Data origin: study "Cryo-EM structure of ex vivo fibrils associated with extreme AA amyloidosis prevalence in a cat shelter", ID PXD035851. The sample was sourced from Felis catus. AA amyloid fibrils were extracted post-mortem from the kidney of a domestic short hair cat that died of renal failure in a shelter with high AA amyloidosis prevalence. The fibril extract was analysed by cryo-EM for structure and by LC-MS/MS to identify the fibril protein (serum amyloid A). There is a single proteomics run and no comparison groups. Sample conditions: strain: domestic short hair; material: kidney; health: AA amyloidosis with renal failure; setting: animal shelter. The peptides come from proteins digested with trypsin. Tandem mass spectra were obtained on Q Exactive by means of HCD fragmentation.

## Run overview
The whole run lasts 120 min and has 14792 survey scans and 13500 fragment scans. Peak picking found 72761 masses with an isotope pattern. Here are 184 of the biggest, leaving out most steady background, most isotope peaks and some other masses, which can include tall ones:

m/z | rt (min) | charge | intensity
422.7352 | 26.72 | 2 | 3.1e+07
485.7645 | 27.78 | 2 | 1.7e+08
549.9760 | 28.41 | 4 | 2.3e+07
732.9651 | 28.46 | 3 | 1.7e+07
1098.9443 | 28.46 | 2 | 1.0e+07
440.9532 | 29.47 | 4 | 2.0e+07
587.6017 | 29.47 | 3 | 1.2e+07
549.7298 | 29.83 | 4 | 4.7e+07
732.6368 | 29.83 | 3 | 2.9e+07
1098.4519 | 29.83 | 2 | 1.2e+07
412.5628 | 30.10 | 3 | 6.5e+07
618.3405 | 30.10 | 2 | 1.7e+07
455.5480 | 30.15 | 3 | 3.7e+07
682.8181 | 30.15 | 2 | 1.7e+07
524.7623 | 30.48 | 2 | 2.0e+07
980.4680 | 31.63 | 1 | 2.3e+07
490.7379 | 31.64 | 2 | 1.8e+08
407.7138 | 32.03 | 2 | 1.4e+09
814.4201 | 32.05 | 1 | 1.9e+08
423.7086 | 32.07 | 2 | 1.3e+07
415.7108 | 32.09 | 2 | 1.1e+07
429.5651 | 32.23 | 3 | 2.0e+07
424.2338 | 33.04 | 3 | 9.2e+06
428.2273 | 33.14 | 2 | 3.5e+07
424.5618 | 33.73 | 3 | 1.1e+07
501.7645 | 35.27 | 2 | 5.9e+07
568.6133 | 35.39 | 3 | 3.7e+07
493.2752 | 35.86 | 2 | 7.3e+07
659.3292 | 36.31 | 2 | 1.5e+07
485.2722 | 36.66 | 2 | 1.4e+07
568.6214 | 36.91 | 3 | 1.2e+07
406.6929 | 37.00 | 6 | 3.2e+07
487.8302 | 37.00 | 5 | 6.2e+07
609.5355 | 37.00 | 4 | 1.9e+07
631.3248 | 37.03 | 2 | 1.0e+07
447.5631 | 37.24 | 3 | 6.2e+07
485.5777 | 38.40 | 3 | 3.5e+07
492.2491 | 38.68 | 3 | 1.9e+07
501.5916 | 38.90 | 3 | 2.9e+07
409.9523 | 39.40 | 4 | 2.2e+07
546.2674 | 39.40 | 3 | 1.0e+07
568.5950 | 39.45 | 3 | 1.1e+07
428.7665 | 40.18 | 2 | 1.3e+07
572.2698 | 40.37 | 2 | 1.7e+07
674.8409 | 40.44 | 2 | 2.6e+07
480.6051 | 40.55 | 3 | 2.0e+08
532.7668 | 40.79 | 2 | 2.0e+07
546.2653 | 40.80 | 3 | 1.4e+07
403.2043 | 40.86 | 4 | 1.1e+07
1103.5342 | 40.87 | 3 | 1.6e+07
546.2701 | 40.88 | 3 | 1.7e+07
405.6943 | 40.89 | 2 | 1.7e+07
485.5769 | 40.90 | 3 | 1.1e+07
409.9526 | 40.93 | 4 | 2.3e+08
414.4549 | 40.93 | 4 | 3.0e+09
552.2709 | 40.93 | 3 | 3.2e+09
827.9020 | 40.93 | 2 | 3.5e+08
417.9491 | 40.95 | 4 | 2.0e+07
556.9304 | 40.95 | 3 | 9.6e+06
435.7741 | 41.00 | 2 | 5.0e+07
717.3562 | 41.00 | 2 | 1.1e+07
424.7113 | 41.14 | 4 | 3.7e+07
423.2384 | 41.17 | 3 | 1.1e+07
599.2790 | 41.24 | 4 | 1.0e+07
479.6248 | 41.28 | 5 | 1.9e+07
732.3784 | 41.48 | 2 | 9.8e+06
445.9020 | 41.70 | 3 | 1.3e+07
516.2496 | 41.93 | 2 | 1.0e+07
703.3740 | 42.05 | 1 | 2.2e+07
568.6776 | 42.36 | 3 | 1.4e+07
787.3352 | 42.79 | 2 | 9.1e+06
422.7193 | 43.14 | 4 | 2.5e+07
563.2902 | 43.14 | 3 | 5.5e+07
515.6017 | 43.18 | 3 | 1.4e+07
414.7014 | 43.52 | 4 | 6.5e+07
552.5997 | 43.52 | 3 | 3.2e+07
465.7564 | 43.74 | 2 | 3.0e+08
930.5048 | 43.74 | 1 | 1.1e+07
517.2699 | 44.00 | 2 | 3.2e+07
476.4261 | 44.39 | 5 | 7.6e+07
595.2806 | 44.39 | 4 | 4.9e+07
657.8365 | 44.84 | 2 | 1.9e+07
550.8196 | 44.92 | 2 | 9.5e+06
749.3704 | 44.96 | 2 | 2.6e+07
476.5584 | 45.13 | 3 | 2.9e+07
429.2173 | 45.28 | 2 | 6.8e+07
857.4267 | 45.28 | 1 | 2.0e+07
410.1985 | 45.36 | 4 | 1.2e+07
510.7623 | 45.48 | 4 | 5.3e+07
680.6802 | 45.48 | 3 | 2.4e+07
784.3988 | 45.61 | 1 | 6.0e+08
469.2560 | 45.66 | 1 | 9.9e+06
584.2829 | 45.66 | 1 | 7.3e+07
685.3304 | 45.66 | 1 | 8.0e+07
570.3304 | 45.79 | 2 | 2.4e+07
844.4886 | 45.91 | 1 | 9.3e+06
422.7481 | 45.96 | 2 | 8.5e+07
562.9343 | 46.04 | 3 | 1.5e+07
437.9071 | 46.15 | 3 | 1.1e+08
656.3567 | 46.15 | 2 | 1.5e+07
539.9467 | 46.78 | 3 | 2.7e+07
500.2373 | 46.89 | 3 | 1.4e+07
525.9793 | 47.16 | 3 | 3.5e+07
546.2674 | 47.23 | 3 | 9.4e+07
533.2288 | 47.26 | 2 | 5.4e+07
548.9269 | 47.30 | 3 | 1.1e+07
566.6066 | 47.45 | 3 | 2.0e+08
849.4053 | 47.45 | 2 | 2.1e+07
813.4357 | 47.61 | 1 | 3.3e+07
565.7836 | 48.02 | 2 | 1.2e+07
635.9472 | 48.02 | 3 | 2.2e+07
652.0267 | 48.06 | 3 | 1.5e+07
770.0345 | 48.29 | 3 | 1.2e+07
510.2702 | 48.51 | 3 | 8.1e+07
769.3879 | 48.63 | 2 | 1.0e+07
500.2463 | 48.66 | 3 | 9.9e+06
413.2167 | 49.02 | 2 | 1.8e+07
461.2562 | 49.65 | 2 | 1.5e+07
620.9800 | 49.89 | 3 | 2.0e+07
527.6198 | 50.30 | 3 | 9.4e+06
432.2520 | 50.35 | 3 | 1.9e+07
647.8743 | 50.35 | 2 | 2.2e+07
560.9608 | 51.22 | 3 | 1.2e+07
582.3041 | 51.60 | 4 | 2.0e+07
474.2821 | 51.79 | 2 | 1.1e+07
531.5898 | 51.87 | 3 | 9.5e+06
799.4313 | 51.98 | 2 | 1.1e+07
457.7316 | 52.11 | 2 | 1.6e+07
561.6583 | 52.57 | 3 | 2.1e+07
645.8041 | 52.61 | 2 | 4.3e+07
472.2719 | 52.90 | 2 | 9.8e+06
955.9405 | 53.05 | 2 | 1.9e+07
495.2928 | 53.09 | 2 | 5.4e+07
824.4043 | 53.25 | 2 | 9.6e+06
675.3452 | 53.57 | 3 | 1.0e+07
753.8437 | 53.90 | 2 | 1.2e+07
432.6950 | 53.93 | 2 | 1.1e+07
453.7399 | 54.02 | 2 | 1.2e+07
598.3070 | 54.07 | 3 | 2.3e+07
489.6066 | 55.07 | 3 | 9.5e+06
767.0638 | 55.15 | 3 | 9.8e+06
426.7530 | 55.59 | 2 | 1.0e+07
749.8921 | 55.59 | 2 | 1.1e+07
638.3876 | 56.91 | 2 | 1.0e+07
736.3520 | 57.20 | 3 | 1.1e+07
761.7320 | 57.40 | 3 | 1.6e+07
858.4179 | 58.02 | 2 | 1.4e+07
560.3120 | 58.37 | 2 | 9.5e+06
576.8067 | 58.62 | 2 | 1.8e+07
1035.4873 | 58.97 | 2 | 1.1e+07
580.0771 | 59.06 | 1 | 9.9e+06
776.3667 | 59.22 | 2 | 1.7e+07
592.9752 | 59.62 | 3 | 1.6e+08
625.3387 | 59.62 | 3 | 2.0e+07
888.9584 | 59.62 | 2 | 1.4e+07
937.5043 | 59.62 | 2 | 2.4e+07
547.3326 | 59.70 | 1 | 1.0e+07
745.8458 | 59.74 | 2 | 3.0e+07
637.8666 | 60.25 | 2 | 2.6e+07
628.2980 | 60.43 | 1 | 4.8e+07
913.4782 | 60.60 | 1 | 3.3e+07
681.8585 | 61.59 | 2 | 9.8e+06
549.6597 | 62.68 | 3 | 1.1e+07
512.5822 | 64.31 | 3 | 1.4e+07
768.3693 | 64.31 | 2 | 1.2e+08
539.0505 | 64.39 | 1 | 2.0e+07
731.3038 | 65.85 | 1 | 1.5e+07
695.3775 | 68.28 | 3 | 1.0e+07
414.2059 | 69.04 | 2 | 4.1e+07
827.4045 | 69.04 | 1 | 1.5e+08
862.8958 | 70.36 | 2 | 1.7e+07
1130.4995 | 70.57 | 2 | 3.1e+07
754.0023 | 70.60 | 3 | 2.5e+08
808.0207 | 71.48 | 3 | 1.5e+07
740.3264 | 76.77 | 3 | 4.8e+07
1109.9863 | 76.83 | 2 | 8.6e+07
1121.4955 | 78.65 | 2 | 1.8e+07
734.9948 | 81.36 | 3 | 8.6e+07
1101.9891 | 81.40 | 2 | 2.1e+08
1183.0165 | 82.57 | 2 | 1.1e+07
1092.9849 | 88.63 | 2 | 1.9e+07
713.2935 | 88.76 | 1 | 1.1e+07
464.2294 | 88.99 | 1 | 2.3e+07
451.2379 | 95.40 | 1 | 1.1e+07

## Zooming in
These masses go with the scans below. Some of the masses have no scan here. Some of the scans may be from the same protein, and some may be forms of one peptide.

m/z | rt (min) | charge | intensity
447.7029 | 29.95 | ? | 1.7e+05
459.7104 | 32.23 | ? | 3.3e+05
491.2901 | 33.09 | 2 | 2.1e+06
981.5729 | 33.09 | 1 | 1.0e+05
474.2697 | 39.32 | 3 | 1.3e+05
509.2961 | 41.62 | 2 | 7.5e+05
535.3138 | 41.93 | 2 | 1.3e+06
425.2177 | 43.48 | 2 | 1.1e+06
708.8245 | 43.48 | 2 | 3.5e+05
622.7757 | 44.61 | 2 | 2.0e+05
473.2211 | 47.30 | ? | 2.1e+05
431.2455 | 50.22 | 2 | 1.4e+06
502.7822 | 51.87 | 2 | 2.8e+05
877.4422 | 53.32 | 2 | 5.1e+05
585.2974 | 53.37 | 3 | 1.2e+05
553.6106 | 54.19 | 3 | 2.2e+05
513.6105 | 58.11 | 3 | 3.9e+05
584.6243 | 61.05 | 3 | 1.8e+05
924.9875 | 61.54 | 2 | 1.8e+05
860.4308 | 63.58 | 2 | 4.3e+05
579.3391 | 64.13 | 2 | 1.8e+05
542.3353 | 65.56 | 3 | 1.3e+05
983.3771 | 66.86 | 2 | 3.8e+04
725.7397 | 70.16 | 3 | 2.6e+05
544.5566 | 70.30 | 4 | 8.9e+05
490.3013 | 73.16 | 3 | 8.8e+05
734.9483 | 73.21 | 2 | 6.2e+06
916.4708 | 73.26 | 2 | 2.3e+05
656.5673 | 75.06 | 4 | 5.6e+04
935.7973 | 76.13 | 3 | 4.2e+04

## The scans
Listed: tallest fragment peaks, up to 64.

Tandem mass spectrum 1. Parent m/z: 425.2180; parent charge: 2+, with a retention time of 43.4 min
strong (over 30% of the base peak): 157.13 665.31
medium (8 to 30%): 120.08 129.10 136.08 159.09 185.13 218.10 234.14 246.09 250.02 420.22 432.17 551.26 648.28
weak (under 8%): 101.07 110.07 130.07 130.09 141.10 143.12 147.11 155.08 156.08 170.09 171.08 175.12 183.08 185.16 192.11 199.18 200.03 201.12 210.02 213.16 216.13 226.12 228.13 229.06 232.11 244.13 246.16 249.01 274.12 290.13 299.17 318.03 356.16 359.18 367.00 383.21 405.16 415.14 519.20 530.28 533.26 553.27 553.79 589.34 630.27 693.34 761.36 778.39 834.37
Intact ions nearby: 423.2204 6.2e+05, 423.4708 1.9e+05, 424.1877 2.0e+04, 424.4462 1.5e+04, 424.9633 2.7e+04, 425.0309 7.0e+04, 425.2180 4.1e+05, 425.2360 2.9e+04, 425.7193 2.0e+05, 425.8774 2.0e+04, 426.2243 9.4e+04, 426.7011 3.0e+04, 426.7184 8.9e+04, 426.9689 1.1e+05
Hits: {"ALNMWSK": "99%"}
Protein: Matrilysin (MMP7, P55032)
Fragment matches:
129.10: y1-H2O
130.09: y1-NH3
147.11: y1
157.13: a2
159.09: immonium W
185.13: b2
216.13: y2-H2O
218.10: internal NM-CO
228.13: internal LN
234.14: y2
246.09: internal NM
274.12: internal WS
299.17: b3
359.18: internal LNM
405.16: internal MWS
420.22: y3
432.17: internal NMW
519.20: internal NMWS
551.26: y4
648.28: y5-NH3
665.31: y5
761.36: y6-NH3
778.39: y6

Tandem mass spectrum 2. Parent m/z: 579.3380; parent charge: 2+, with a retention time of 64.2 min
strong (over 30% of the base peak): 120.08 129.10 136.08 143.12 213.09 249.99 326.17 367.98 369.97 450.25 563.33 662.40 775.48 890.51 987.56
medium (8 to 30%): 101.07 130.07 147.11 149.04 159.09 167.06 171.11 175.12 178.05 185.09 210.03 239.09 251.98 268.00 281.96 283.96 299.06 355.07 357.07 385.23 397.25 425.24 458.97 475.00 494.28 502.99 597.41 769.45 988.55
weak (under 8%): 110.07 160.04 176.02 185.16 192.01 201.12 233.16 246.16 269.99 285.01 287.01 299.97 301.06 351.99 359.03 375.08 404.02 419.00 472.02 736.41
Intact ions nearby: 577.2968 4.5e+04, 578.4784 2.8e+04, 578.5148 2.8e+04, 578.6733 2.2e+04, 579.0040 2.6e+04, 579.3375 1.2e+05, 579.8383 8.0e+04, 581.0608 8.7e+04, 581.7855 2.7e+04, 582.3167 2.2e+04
Hits: {"GIPDIVIGFAR": "99%"}
Protein: Matrilysin (MMP7, P55032)
Fragment matches:
120.08: immonium F
143.12: a2
171.11: b2
175.12: y1
246.16: y2
326.17: internal IPD
425.24: internal PDIV
450.25: y4
494.28: y9++
563.33: y5
662.40: y6
775.48: y7
890.51: y8
987.56: y9

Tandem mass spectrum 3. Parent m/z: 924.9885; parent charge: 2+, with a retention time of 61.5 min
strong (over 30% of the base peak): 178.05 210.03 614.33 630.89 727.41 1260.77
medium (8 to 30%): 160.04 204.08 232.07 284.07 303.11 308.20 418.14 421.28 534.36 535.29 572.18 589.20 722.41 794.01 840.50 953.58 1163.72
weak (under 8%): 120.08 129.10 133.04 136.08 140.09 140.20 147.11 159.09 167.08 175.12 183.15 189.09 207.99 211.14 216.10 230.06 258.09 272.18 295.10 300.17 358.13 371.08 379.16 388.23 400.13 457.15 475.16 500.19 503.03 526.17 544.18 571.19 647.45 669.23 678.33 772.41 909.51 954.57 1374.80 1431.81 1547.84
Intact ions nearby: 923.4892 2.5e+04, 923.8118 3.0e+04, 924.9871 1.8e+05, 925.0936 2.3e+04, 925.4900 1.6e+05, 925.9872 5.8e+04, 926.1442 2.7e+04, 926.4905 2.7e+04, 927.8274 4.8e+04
Hits: {"C(+57.02)AADGNPPLLLLPENVR": "99%"}
Protein: EGF-like domain-containing protein (LRP2, A0ABI8A380)
Fragment matches:
133.04: a1
175.12: y1
183.15: internal PL-CO
204.08: a2
211.14: internal PL
232.07: b2
303.11: b3
308.20: internal PPL
358.13: internal ADGN
388.23: y3
400.13: b4-H2O
418.14: b4
421.28: internal PPLL
457.15: b5-H2O
475.16: b5
534.36: internal PPLLL
571.19: b6-H2O
572.18: b6-NH3
589.20: b6
614.33: y5
630.89: y11++
647.45: internal PPLLLL
669.23: b7-NH3
727.41: y6
840.50: y7
953.58: y8
1163.72: y10
1260.77: y11
1374.80: y12

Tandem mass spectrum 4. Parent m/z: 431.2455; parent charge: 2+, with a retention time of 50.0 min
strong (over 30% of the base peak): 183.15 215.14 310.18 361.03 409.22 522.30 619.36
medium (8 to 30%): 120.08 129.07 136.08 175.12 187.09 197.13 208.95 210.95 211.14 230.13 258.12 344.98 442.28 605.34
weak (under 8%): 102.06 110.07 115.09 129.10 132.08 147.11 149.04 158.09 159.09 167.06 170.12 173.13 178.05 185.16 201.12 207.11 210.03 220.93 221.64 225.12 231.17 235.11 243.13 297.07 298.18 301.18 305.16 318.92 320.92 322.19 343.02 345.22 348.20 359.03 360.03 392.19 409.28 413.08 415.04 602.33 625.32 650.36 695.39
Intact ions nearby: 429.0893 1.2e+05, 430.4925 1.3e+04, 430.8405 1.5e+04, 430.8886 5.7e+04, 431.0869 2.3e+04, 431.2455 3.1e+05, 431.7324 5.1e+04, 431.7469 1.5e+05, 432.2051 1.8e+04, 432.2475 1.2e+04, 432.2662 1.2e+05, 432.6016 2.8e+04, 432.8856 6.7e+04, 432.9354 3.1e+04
Hits: {"EIPLSFR": "98%"}
Protein: Matrilysin (MMP7, P55032)
Fragment matches:
102.06: a1
120.08: immonium F
158.09: y1-NH3
173.13: internal LS-CO
175.12: y1
183.15: internal IP-CO
201.12: internal LS
207.11: internal SF-CO
211.14: internal IP
215.14: a2
225.12: b2-H2O
235.11: internal SF
243.13: b2
298.18: internal PLS
301.18: y5-H2O++
305.16: y2-NH3
310.18: y5++
322.19: y2
392.19: y3-NH3
409.22: y3
522.30: y4
602.33: y5-NH3
619.36: y5

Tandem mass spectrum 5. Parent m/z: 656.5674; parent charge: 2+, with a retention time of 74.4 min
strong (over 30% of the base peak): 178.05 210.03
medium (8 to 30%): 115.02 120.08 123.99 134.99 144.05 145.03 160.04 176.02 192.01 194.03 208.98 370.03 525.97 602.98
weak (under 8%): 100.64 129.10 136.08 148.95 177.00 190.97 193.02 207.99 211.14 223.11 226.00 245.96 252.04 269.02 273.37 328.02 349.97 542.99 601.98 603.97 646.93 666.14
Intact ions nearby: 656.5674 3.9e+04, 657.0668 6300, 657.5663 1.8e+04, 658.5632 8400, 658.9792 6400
Hits: unidentified

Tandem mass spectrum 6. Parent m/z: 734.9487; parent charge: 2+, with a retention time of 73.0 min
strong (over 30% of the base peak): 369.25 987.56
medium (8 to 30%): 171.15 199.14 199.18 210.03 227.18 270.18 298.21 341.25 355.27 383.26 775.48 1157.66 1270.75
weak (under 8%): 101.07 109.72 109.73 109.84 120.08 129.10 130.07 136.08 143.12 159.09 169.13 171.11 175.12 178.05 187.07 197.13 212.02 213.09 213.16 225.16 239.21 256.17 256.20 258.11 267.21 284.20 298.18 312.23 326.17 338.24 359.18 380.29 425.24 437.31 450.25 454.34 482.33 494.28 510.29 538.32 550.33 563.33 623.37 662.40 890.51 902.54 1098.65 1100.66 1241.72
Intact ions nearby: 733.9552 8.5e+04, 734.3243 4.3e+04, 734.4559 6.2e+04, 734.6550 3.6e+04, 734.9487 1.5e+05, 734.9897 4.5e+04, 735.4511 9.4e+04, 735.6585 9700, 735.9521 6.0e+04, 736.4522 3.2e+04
Against scan 2, this peptide measures about 311.22 Da heavier. Shared peaks include that scan's y1, y4, y5, y6, y7, y8, y9 and y9++. Moved by the same mass: that scan's b2 to 482.33 (b5 here).
Hits: {"VVLGIPDIVIGFAR": "99%"}
Protein: Matrilysin (MMP7, P55032)
Fragment matches:
120.08: immonium F
143.12: internal LG-CO
171.11: internal LG
171.15: a2
175.12: y1
199.14: b2
213.09: internal PD
213.16: internal VL
270.18: internal VLG
284.20: internal LGI
312.23: b3
326.17: internal IPD
341.25: a4
369.25: b4
383.26: internal VLGI
425.24: internal PDIV
450.25: y4
454.34: a5
482.33: b5
494.28: y9++
538.32: internal PDIVI
563.33: y5
662.40: y6
775.48: y7
890.51: y8
987.56: y9
1157.66: y11
1270.75: y12

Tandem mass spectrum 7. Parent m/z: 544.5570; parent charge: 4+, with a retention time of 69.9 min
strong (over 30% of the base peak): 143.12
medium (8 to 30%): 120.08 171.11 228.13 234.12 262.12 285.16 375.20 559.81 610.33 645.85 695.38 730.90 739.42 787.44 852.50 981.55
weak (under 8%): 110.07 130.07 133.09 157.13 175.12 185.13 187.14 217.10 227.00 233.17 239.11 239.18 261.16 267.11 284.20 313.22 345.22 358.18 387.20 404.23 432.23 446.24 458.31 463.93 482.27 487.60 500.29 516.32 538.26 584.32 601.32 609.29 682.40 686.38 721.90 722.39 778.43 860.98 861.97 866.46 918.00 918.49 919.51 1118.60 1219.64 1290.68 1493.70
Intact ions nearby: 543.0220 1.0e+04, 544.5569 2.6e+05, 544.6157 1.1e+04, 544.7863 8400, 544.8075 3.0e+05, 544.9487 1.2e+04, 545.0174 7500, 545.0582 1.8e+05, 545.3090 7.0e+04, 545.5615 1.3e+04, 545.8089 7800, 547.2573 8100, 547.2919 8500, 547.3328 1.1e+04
Hits: {"GLGINFLAVATHELGHSLGLR": "99%"}
Protein: Matrilysin (MMP7, P55032)
Fragment matches:
110.07: immonium H
120.08: immonium F
143.12: a2
157.13: internal LA-CO
171.11: b2
175.12: y1
185.13: internal LA
228.13: b3
233.17: internal FL-CO
234.12: internal NF-CO
239.11: internal TH
261.16: internal FL
262.12: internal NF
267.11: internal HE
284.20: internal LGI
285.16: internal GIN
345.22: y3
375.20: internal INF
432.23: internal GINF
446.24: internal NFLA
458.31: y4
463.93: y13+++
482.27: y9-H2O++
487.60: y14+++
559.81: y10++
584.32: b6-H2O
601.32: y11-H2O++
610.33: y11++
645.85: y12++
682.40: y6
686.38: y13-H2O++
695.38: y13++
721.90: y14-H2O++
722.39: y7-NH3
730.90: y14++
739.42: y7
778.43: y15-H2O++
787.44: y15++
852.50: y8
860.98: y16++
918.00: y17++
918.49: y17++ isotope
981.55: y9
1118.60: y10
1219.64: y11
1290.68: y12

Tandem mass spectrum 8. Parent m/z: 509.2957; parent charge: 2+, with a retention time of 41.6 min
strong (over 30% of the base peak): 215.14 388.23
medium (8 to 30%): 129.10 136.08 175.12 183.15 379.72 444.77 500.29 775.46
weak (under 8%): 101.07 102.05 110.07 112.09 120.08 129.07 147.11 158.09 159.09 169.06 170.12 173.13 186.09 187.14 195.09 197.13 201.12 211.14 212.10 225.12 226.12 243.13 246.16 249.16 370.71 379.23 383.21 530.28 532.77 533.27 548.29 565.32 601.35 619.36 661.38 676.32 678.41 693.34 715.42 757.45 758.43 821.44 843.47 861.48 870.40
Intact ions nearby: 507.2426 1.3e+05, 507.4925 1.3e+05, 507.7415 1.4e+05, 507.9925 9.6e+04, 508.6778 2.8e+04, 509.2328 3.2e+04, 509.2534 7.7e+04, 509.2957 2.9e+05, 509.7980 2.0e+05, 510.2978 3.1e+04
Relative to scan 4, the neutral mass is about 156.10 Da heavier. The peaks in common include that scan's b2 and y1. Moved by the same mass, divided by the ion's charge: that scan's y3 to 565.32 (y4 here), y4 to 678.41 (y5 here), y5 to 775.46 (y6 here), y5++ to 388.23 (y6++ here).
Hits: {"EIPLSFRR": "90%"}
Protein: Matrilysin (MMP7, P55032)
Fragment matches:
102.05: a1
112.09: immonium R-NH3
120.08: immonium F
158.09: y1-NH3
173.13: internal LS-CO
175.12: y1
183.15: internal IP-CO
201.12: internal LS
211.14: internal IP
215.14: a2
225.12: b2-H2O
243.13: b2
379.23: y6-H2O++
379.72: y6-NH3++
388.23: y6++
444.77: y7++
500.29: parent-H2O++
548.29: y4-NH3
565.32: y4
601.35: internal PLSFR
661.38: y5-NH3
678.41: y5
757.45: y6-H2O
758.43: y6-NH3
775.46: y6
843.47: b7

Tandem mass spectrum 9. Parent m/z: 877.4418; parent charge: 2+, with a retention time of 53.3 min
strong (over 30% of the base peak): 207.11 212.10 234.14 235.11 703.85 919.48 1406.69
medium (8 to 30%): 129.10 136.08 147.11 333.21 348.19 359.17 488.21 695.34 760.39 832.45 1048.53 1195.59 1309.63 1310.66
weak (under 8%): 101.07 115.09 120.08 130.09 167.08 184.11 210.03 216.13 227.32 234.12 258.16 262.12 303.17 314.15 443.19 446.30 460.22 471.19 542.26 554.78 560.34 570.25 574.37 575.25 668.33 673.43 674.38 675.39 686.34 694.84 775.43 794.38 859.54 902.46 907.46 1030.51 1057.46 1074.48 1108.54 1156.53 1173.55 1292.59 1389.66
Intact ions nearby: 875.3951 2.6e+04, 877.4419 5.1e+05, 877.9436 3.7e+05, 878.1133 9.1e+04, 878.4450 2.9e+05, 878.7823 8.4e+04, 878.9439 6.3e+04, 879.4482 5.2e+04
Hits: {"AYIPNFESGTNNLVSK": "99%"}
Protein: EGF-like domain-containing protein (LRP2, A0ABI8A380)
Fragment matches:
120.08: immonium F
129.10: y1-H2O
130.09: y1-NH3
136.08: immonium Y
147.11: y1
184.11: internal PN-CO
207.11: a2
212.10: internal PN
216.13: y2-H2O
234.12: internal NF-CO
234.14: y2
235.11: b2
262.12: internal NF
333.21: y3
348.19: b3
359.17: internal PNF
446.30: y4
488.21: internal PNFE
542.26: b5-NH3
560.34: y5
575.25: internal PNFES
674.38: y6
694.84: y13-H2O++
695.34: y13-NH3++
703.85: y13++
760.39: y14++
775.43: y7
832.45: y8
902.46: y9-NH3
919.48: y9
1030.51: y10-H2O
1048.53: y10
1195.59: y11
1309.63: y12
1389.66: y13-NH3
1406.69: y13

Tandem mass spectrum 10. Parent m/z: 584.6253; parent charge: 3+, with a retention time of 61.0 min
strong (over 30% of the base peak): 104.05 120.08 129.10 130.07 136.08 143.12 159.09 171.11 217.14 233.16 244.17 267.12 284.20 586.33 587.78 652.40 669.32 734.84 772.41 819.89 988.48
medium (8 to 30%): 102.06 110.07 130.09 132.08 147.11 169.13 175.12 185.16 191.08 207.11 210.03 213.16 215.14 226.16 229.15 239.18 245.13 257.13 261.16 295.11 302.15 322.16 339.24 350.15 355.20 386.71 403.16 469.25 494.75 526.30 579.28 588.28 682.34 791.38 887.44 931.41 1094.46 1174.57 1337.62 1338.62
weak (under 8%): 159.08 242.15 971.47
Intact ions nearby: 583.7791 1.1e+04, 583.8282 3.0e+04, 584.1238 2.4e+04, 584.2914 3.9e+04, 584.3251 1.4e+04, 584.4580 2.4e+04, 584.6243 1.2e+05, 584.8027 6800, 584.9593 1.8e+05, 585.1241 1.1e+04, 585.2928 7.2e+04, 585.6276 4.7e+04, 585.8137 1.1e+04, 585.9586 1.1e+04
Hits: {"LGLMYWTDWGREPK": "99%"}
Protein: EGF-like domain-containing protein (LRP2, A0ABI8A380)
Fragment matches:
102.06: immonium E
104.05: immonium M
129.10: y1-H2O
130.09: y1-NH3
136.08: immonium Y
143.12: a2
147.11: y1
159.09: immonium W
171.11: b2
217.14: internal LM-CO
226.16: y2-H2O
244.17: y2
245.13: internal LM
267.12: internal MY-CO
284.20: b3
295.11: internal MY
302.15: internal GLM
322.16: internal YW-CO
350.15: internal YW
355.20: y3-H2O
386.71: y6++
403.16: internal WTD
494.75: y8++
579.28: y9-NH3++
586.33: y5
587.78: y9++
669.32: y10++
734.84: y11++
772.41: y6
791.38: y12++
819.89: y13++
887.44: y7
971.47: y8-NH3
988.48: y8
1174.57: y9
1337.62: y10
1338.62: y10 isotope

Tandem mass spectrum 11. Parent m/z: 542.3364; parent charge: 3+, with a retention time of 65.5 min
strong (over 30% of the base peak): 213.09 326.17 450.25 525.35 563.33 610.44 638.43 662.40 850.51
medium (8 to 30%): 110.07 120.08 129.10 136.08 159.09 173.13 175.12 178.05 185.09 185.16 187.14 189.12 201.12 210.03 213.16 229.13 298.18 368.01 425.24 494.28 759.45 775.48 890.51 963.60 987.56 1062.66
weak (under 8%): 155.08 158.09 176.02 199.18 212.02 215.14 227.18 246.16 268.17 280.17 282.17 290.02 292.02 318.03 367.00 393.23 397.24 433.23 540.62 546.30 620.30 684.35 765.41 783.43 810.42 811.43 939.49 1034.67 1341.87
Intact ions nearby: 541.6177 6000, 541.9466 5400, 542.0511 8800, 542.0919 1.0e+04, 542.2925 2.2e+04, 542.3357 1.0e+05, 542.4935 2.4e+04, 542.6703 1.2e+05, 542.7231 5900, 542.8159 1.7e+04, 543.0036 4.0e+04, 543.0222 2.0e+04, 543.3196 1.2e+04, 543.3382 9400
Compared with scan 6, this peptide measures about 156.10 Da heavier. Recurring here: that scan's y1, y4, y5, y6, y7, y8, y9 and y9++. Shifted by that mass: that scan's b4 to 525.35 (b5 here), b5 to 638.43 (b6 here).
Hits: {"RVVLGIPDIVIGFAR": "99%"}
Protein: Matrilysin (MMP7, P55032)
Fragment matches:
120.08: b2-NH3++
158.09: y1-NH3
175.12: y1
185.09: internal PD-CO
185.16: internal VL-CO
213.09: internal PD
213.16: internal VL
229.13: y2-NH3
246.16: y2
268.17: internal GIP
282.17: y5++
326.17: internal IPD
393.23: y3
425.24: internal PDIV
450.25: y4
494.28: y9++
525.35: b5
546.30: y5-NH3
563.33: y5
610.44: a6
638.43: b6
662.40: y6
775.48: y7
850.51: b8
890.51: y8
963.60: b9
987.56: y9
1034.67: a10
1062.66: b10

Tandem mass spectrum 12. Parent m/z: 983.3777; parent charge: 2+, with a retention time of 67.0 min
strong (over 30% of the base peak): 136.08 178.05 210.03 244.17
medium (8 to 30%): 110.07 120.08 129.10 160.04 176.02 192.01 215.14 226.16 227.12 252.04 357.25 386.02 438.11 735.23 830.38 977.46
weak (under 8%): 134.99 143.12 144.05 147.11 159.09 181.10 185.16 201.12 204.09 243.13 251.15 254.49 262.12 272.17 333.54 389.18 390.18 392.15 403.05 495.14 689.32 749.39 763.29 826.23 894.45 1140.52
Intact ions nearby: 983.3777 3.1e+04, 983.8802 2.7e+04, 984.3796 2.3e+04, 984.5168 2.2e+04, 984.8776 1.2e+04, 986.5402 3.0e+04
Hits: {"C(+39.99)MYGGNC(+57.02)YFDENDLPK": "70%"}
Protein: EGF-like domain-containing protein (LRP2, A0ABI8A380), if the peptide is right
Fragment matches:
120.08: immonium F
129.10: y1-H2O
136.08: immonium Y
147.11: y1
226.16: y2-H2O
244.17: y2
357.25: y3
392.15: internal YGGN
438.11: b3
495.14: b4
826.23: b7
830.38: y7
977.46: y8
1140.52: y9

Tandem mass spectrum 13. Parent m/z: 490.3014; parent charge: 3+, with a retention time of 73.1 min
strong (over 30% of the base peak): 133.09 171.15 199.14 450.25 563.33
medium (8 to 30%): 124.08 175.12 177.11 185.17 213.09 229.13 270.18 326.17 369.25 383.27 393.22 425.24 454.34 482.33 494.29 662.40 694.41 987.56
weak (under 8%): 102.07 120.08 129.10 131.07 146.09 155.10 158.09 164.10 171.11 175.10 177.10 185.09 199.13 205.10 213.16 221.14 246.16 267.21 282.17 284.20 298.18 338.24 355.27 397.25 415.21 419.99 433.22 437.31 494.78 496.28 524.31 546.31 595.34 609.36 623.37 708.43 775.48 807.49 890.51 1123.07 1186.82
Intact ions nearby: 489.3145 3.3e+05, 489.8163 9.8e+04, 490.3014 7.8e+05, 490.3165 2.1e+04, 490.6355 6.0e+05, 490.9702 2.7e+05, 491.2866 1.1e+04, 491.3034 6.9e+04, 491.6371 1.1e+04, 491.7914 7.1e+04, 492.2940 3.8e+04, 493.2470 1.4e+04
Same neutral mass as scan 6, at another charge and at about the same time. Shared peaks include that scan's y1, y4, y5, y6, y7, y8, y9 and y9++.
Hits: {"VVLGIPDIVIGFAR": "99%"}
Protein: Matrilysin (MMP7, P55032)
Fragment matches:
120.08: immonium F
158.09: y1-NH3
171.11: internal LG
171.15: a2
175.12: y1
177.10: internal GF-CO
185.09: internal PD-CO
185.17: internal VL-CO
199.14: b2
205.10: internal GF
213.09: internal PD
213.16: internal VL
229.13: y2-NH3
246.16: y2
270.18: internal VLG
282.17: y5++
284.20: internal LGI
326.17: internal IPD
369.25: b4
383.27: internal VLGI
393.22: y3
425.24: internal PDIV
433.22: y4-NH3
450.25: y4
454.34: a5
482.33: b5
494.29: y9++
546.31: y5-NH3
563.33: y5
595.34: internal PDIVIG
662.40: y6
694.41: b7
775.48: y7
807.49: b8
890.51: y8
987.56: y9

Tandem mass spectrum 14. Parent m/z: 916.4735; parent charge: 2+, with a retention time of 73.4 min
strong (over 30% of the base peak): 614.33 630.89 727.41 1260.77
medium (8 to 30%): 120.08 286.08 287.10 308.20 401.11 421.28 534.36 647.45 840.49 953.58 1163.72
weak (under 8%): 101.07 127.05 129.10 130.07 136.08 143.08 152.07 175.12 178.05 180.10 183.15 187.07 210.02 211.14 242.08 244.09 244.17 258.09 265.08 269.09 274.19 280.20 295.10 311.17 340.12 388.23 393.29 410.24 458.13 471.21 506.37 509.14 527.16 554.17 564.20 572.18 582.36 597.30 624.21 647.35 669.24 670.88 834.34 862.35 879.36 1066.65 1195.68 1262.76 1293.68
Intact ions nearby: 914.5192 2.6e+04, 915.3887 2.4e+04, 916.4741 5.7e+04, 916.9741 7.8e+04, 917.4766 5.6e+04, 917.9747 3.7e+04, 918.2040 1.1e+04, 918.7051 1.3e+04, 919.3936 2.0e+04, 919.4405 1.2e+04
Against scan 3, the neutral mass is about 17.03 Da lighter. The peaks in common include scan 3's y3, y5, y6, y7, y8, y10, y11 and y11++. Shifted by that mass: scan 3's b3 to 286.08, b4 to 401.11, b5 to 458.13, b6 to 572.18.
Hits: {"C(+39.99)AADGNPPLLLLPENVR": "70%"}
Protein: EGF-like domain-containing protein (LRP2, A0ABI8A380), if the peptide is right
Fragment matches:
143.08: internal AA
175.12: y1
183.15: internal PL-CO
187.07: internal AD
211.14: internal PL
244.09: internal EN
258.09: a3
274.19: y2
286.08: b3
287.10: internal DGN
308.20: internal PPL
388.23: y3
401.11: b4
421.28: internal PPLL
458.13: b5
534.36: internal PPLLL
554.17: b6-H2O
572.18: b6
582.36: y10++
597.30: y5-NH3
614.33: y5
630.89: y11++
647.45: internal PPLLLL
669.24: b7
727.41: y6
840.49: y7
862.35: b9-NH3
879.36: b9
953.58: y8
1066.65: y9
1163.72: y10
1260.77: y11

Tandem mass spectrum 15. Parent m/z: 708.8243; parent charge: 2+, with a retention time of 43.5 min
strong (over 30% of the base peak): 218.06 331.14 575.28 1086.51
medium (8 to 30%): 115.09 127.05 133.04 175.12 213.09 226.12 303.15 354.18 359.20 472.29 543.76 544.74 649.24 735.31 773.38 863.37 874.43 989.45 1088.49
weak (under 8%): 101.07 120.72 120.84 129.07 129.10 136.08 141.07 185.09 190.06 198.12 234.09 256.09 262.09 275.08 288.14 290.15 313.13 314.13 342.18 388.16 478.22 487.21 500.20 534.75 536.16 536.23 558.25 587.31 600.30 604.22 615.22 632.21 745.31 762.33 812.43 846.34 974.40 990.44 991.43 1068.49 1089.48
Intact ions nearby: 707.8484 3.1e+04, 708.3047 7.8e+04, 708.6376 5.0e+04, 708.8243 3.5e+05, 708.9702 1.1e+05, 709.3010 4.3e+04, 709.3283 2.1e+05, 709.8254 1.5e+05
Hits: {"C(+57.02)GLPDTGEDLPSR": "99%"}
Protein: Matrilysin (MMP7, P55032)
Fragment matches:
133.04: a1
175.12: y1
185.09: internal PS
190.06: a2
213.09: internal PD
218.06: b2
303.15: a3
313.13: b3-H2O
314.13: internal PDT
331.14: b3
342.18: y3-NH3
359.20: y3
472.29: y4
500.20: internal PDTGE
534.75: y10-H2O++
543.76: y10++
587.31: y5
600.30: y11++
615.22: internal PDTGED
773.38: y7
874.43: y8
989.45: y9
1068.49: y10-H2O
1086.51: y10

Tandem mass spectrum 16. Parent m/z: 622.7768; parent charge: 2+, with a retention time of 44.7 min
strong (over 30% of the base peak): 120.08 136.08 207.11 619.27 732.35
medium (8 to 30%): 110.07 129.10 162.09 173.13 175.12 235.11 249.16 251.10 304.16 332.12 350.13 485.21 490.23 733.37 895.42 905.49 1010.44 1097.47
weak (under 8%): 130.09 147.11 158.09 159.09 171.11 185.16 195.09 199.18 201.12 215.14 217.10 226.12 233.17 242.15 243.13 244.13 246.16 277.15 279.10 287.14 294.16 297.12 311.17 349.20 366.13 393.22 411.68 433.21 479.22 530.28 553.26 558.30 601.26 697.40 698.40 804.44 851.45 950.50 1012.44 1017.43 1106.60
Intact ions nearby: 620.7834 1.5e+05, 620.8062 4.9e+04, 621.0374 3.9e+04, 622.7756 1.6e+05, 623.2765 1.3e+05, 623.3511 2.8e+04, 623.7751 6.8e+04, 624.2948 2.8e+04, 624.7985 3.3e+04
Hits: {"FSDYLEGEER": "99%"}
Protein: EGF-like domain-containing protein (LRP2, A0ABI8A380)
Fragment matches:
120.08: immonium F
136.08: immonium Y
158.09: y1-NH3
175.12: y1
207.11: a2
215.14: internal LE-CO
217.10: b2-H2O
235.11: b2
243.13: internal LE
249.16: internal YL-CO
251.10: internal DY-CO
277.15: internal YL
279.10: internal DY
287.14: y2-NH3
304.16: y2
332.12: b3-H2O
350.13: b3
366.13: internal SDY
433.21: y3
479.22: internal SDYL
490.23: y4
601.26: y5-H2O
619.27: y5
732.35: y6
895.42: y7
1010.44: y8
1097.47: y9

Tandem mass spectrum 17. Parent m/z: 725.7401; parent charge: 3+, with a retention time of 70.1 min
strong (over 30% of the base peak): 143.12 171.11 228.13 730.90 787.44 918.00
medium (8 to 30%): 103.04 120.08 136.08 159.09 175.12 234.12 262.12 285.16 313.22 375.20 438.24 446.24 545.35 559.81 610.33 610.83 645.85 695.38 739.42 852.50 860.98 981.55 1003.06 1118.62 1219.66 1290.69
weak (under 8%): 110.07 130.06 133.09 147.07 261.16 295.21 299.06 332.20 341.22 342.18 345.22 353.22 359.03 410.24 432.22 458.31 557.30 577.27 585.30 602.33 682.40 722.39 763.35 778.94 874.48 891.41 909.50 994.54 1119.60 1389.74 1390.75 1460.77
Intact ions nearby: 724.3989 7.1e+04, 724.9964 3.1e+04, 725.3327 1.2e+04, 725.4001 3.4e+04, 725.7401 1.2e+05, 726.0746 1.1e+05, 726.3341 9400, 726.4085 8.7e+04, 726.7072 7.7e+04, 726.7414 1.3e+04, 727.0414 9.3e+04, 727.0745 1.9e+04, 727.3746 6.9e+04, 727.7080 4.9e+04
The same neutral mass as scan 7, in a different charge state and at about the same time. Recurring here: that scan's y11++, y12, y12++, y13++, y14++, y15++, y16++ and y17++.
Hits: {"GLGINFLAVATHELGHSLGLR": "99%"}
Protein: Matrilysin (MMP7, P55032)
Fragment matches:
110.07: immonium H
120.08: immonium F
143.12: a2
171.11: b2
175.12: y1
228.13: b3
234.12: internal NF-CO
261.16: internal FL
262.12: internal NF
285.16: internal GIN
313.22: a4
332.20: internal FLA
341.22: b4
345.22: y3
375.20: internal INF
432.22: internal GINF
438.24: b5-NH3
446.24: internal NFLA
458.31: y4
545.35: y5
559.81: y10++
585.30: b6-NH3
602.33: b6
610.33: y11++
610.83: y11++ isotope
645.85: y12++
682.40: y6
695.38: y13++
722.39: y7-NH3
730.90: y14++
739.42: y7
778.94: y15-NH3++
787.44: y15++
852.50: y8
860.98: y16++
909.50: y17-NH3++
918.00: y17++
981.55: y9
994.54: y19-NH3++
1003.06: y19++
1118.62: y10
1219.66: y11
1290.69: y12

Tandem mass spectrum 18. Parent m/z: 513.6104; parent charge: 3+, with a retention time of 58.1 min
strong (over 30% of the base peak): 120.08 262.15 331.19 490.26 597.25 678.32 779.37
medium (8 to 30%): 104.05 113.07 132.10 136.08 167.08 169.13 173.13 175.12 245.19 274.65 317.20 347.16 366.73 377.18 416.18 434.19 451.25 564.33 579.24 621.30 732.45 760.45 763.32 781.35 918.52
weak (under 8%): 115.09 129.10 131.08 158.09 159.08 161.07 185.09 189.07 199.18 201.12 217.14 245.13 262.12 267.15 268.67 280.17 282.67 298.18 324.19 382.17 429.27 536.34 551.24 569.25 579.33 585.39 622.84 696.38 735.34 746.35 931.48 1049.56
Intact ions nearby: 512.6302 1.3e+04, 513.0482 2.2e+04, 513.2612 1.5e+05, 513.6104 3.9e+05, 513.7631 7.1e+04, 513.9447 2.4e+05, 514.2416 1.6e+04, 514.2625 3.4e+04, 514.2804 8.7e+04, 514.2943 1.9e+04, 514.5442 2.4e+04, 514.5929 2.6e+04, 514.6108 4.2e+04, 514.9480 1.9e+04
Hits: {"FFRLPVTGMLDSR": "99%"}
Protein: Matrilysin (MMP7, P55032)
Fragment matches:
104.05: immonium M
120.08: immonium F
131.08: internal TG-CO
158.09: y1-NH3
159.08: internal TG
161.07: internal GM-CO
173.13: internal VT-CO
175.12: y1
189.07: internal GM
201.12: internal VT
245.13: y2-NH3
262.15: y2
267.15: a2
280.17: internal PVT-H2O
282.67: b4++
298.18: internal PVT
331.19: b5++
377.18: y3
451.25: b3
490.26: y4
536.34: a4
564.33: b4
621.30: y5
622.84: y11++
678.32: y6
696.38: y12++
732.45: a6
760.45: b6
779.37: y7
918.52: b8
1049.56: b9

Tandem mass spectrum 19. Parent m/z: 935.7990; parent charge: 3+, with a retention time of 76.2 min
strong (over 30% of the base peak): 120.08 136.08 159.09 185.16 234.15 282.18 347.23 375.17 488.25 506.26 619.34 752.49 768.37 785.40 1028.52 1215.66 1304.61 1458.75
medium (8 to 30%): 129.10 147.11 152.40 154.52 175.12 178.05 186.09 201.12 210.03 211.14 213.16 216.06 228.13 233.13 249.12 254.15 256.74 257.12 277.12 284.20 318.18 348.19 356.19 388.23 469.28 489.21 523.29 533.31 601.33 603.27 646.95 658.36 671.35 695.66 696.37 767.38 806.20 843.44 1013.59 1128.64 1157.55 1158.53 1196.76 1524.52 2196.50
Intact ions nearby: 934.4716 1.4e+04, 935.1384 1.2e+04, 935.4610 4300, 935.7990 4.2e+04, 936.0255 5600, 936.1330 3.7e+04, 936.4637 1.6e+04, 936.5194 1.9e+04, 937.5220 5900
Hits: {"IVANAAMNPYNLDIFEGQFYWISK isolated at M+1": "99%"}
Protein: EGF-like domain-containing protein (LRP2, A0ABI8A380)
Fragment matches:
120.08: immonium F
129.10: y1-H2O
136.08: immonium Y
147.11: y1
159.09: immonium W
185.16: a2
186.09: internal AN
201.12: internal IS
213.16: b2
228.13: internal NL
234.15: y2
249.12: internal FE-CO
257.12: internal ANA
277.12: internal FE
284.20: b3
347.23: y3
356.19: internal VANA
375.17: internal NPY
469.28: b5
488.25: internal PYNL
489.21: internal NPYN
523.29: b6-NH3
533.31: y4
603.27: internal PYNLD
671.35: b7
696.37: y5
767.38: b8-H2O
768.37: b8-NH3
785.40: b8
843.44: y6
1028.52: y8

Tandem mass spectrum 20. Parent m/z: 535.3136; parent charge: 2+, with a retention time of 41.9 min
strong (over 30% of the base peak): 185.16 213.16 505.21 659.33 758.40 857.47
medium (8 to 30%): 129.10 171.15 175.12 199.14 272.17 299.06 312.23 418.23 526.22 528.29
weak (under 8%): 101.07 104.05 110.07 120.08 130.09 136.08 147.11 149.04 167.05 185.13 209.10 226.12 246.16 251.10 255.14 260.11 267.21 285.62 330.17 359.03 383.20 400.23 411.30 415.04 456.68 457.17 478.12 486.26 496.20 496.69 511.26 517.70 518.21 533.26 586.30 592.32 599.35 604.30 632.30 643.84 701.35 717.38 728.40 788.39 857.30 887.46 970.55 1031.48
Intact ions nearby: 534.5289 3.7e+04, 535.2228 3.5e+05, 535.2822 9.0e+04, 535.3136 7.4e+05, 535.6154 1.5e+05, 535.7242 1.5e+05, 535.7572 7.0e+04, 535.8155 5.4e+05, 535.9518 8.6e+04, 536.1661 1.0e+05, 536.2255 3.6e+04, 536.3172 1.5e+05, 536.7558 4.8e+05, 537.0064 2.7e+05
Hits: {"VIVVMQQPR": "99%"}
Protein: Matrilysin (MMP7, P55032)
Fragment matches:
101.07: immonium Q
104.05: immonium M
171.15: internal VV-CO
175.12: y1
185.16: a2
199.14: internal VV
213.16: b2
226.12: internal QP
255.14: y2-NH3
260.11: internal MQ
272.17: y2
312.23: b3
330.17: y5++
383.20: y3-NH3
400.23: y3
411.30: b4
511.26: y4-NH3
528.29: y4
659.33: y5
758.40: y6
857.47: y7
970.55: y8

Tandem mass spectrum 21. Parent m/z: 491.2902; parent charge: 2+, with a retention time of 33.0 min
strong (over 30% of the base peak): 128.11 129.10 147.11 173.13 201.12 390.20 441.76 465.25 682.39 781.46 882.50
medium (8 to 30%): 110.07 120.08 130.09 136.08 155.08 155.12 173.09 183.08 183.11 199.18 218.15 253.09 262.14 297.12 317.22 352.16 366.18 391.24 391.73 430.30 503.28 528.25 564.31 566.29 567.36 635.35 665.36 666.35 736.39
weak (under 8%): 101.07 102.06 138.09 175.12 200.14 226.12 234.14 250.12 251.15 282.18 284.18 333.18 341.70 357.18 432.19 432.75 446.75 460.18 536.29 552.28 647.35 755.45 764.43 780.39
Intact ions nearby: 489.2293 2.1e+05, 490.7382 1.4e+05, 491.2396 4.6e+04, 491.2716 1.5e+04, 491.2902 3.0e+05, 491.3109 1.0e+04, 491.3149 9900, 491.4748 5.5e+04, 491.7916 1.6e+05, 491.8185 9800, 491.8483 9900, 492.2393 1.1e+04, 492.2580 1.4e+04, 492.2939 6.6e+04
Hits: {"VTVDHLVAK": "99%"}
Protein: Matrilysin (MMP7, P55032)
Fragment matches:
110.07: immonium H
129.10: y1-H2O
130.09: y1-NH3
147.11: y1
173.13: a2
183.11: b2-H2O
200.14: y2-H2O
201.12: b2
218.15: y2
251.15: internal HL
253.09: internal DH
282.18: b3-H2O
284.18: y5++
317.22: y3
341.70: y6++
352.16: internal VDH
366.18: internal DHL
430.30: y4
432.75: y8-H2O++
441.76: y8++
465.25: internal VDHL
552.28: b5
567.36: y5
647.35: b6-H2O
665.36: b6
682.39: y6
764.43: b7
781.46: y7
882.50: y8
Likely also present: EANYIGADK (2+, m/z 490.74): y2 262.14, y3 333.18, y4 390.20, y5 503.28, y7 780.39

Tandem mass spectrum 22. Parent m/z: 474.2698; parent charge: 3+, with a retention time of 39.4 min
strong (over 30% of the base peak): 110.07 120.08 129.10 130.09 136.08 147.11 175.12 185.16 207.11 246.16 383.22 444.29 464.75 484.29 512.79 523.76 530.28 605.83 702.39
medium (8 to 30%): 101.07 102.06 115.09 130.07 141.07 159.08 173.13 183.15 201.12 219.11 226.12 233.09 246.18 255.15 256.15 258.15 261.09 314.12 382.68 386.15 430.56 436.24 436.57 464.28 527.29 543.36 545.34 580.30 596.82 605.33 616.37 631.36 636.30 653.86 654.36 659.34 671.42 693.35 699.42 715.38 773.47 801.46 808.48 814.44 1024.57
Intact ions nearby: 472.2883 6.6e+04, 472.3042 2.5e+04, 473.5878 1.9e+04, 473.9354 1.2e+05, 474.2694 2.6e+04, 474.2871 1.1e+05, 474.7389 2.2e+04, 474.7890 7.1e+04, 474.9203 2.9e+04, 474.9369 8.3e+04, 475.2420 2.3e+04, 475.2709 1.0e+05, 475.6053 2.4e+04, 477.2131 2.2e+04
Hits: {"LPC(+57.02)QLHQVVVAR isolated at M+1": "99%"}
Protein: Calpain-2 catalytic subunit (CAPN2, A0ABI7WJN4)
Fragment matches:
101.07: immonium Q
110.07: immonium H
175.12: y1
183.15: a2
246.16: y2
436.24: y11+++
436.57: y11+++ isotope
444.29: y4
543.36: y5
596.82: y10-NH3++
605.33: y10++
605.83: y10++ isotope
653.86: y11++
654.36: y11++ isotope
671.42: y6
808.48: y7

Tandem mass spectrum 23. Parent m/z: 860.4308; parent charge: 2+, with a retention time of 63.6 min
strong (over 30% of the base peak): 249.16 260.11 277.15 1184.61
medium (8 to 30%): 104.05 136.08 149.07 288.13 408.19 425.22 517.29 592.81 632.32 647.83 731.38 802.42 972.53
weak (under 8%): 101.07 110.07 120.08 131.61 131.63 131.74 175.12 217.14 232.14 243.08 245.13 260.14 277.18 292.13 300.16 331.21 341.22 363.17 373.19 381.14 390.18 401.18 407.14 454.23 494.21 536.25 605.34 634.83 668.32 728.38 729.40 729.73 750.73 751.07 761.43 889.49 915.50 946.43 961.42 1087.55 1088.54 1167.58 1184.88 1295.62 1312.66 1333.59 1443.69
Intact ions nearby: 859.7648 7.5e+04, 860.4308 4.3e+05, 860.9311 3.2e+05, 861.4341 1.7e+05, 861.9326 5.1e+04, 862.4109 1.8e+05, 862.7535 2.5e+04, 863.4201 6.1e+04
Hits: {"YIMQPDGLAVDWVGR": "99%"}
Protein: EGF-like domain-containing protein (LRP2, A0ABI8A380)
Fragment matches:
101.07: immonium Q
104.05: immonium M
136.08: immonium Y
175.12: y1
217.14: internal IM-CO
232.14: y2
245.13: internal IM
249.16: a2
260.11: internal MQ
277.15: b2
331.21: y3
341.22: internal GLAV
373.19: internal IMQ
390.18: b3-H2O
401.18: internal VDW
408.19: b3
454.23: internal PDGLA
517.29: y4
536.25: b4
592.81: y11++
632.32: y5
647.83: y12-H2O++
731.38: y6
802.42: y7
915.50: y8
972.53: y9
1087.55: y10
1088.54: b10
1167.58: y11-NH3
1184.61: y11
1295.62: y12-NH3
1312.66: y12
1443.69: y13

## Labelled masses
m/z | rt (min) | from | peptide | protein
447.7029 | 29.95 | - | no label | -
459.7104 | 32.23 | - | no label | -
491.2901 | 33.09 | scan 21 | VTVDHLVAK | MMP7
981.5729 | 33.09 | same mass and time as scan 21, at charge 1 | VTVDHLVAK | MMP7
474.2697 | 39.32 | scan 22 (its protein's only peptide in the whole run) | LPC(+57.02)QLHQVVVAR isolated at M+1 | CAPN2 (rests on one peptide)
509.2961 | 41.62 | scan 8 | EIPLSFRR | MMP7
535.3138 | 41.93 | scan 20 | VIVVMQQPR | MMP7
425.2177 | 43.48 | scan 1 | ALNMWSK | MMP7
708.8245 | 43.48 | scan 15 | C(+57.02)GLPDTGEDLPSR | MMP7
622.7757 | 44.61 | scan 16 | FSDYLEGEER | LRP2
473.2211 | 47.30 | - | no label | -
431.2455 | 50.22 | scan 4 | EIPLSFR | MMP7
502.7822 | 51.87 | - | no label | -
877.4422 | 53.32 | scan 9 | AYIPNFESGTNNLVSK | LRP2
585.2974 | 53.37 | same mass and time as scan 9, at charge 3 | AYIPNFESGTNNLVSK | LRP2
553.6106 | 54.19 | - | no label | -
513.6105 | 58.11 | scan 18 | FFRLPVTGMLDSR | MMP7
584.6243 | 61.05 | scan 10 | LGLMYWTDWGREPK | LRP2
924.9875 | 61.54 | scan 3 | C(+57.02)AADGNPPLLLLPENVR | LRP2
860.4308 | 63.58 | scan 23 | YIMQPDGLAVDWVGR | LRP2
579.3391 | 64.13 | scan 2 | GIPDIVIGFAR | MMP7
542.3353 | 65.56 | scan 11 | RVVLGIPDIVIGFAR | MMP7
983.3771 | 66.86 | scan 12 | C(+39.99)MYGGNC(+57.02)YFDENDLPK (uncertain) | LRP2, if the peptide is right
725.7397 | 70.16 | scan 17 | GLGINFLAVATHELGHSLGLR | MMP7
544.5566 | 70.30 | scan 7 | GLGINFLAVATHELGHSLGLR | MMP7
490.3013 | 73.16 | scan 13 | VVLGIPDIVIGFAR | MMP7
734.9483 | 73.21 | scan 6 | VVLGIPDIVIGFAR | MMP7
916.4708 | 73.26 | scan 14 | C(+39.99)AADGNPPLLLLPENVR (uncertain) | LRP2, if the peptide is right
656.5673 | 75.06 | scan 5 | no label | -
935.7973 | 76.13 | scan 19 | IVANAAMNPYNLDIFEGQFYWISK isolated at M+1 | LRP2

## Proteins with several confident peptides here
- Scans 1, 2, 4, 6, 7, 8, 11, 13, 15, 17, 18, 20 and 21: 11 peptides of Matrilysin (MMP7, P55032). These scans cover residues 60-94, 118-155 and 198-218 of its 262 residues.
- Scans 3, 9, 10, 16, 19 and 23: 6 peptides of EGF-like domain-containing protein (LRP2, A0ABI8A380). These scans cover residues 4045-4061, 4072-4081, 4116-4131, 4138-4152, 4194-4207 and 4264-4287 of its 4651 residues. Scans 12 and 14 may belong here too.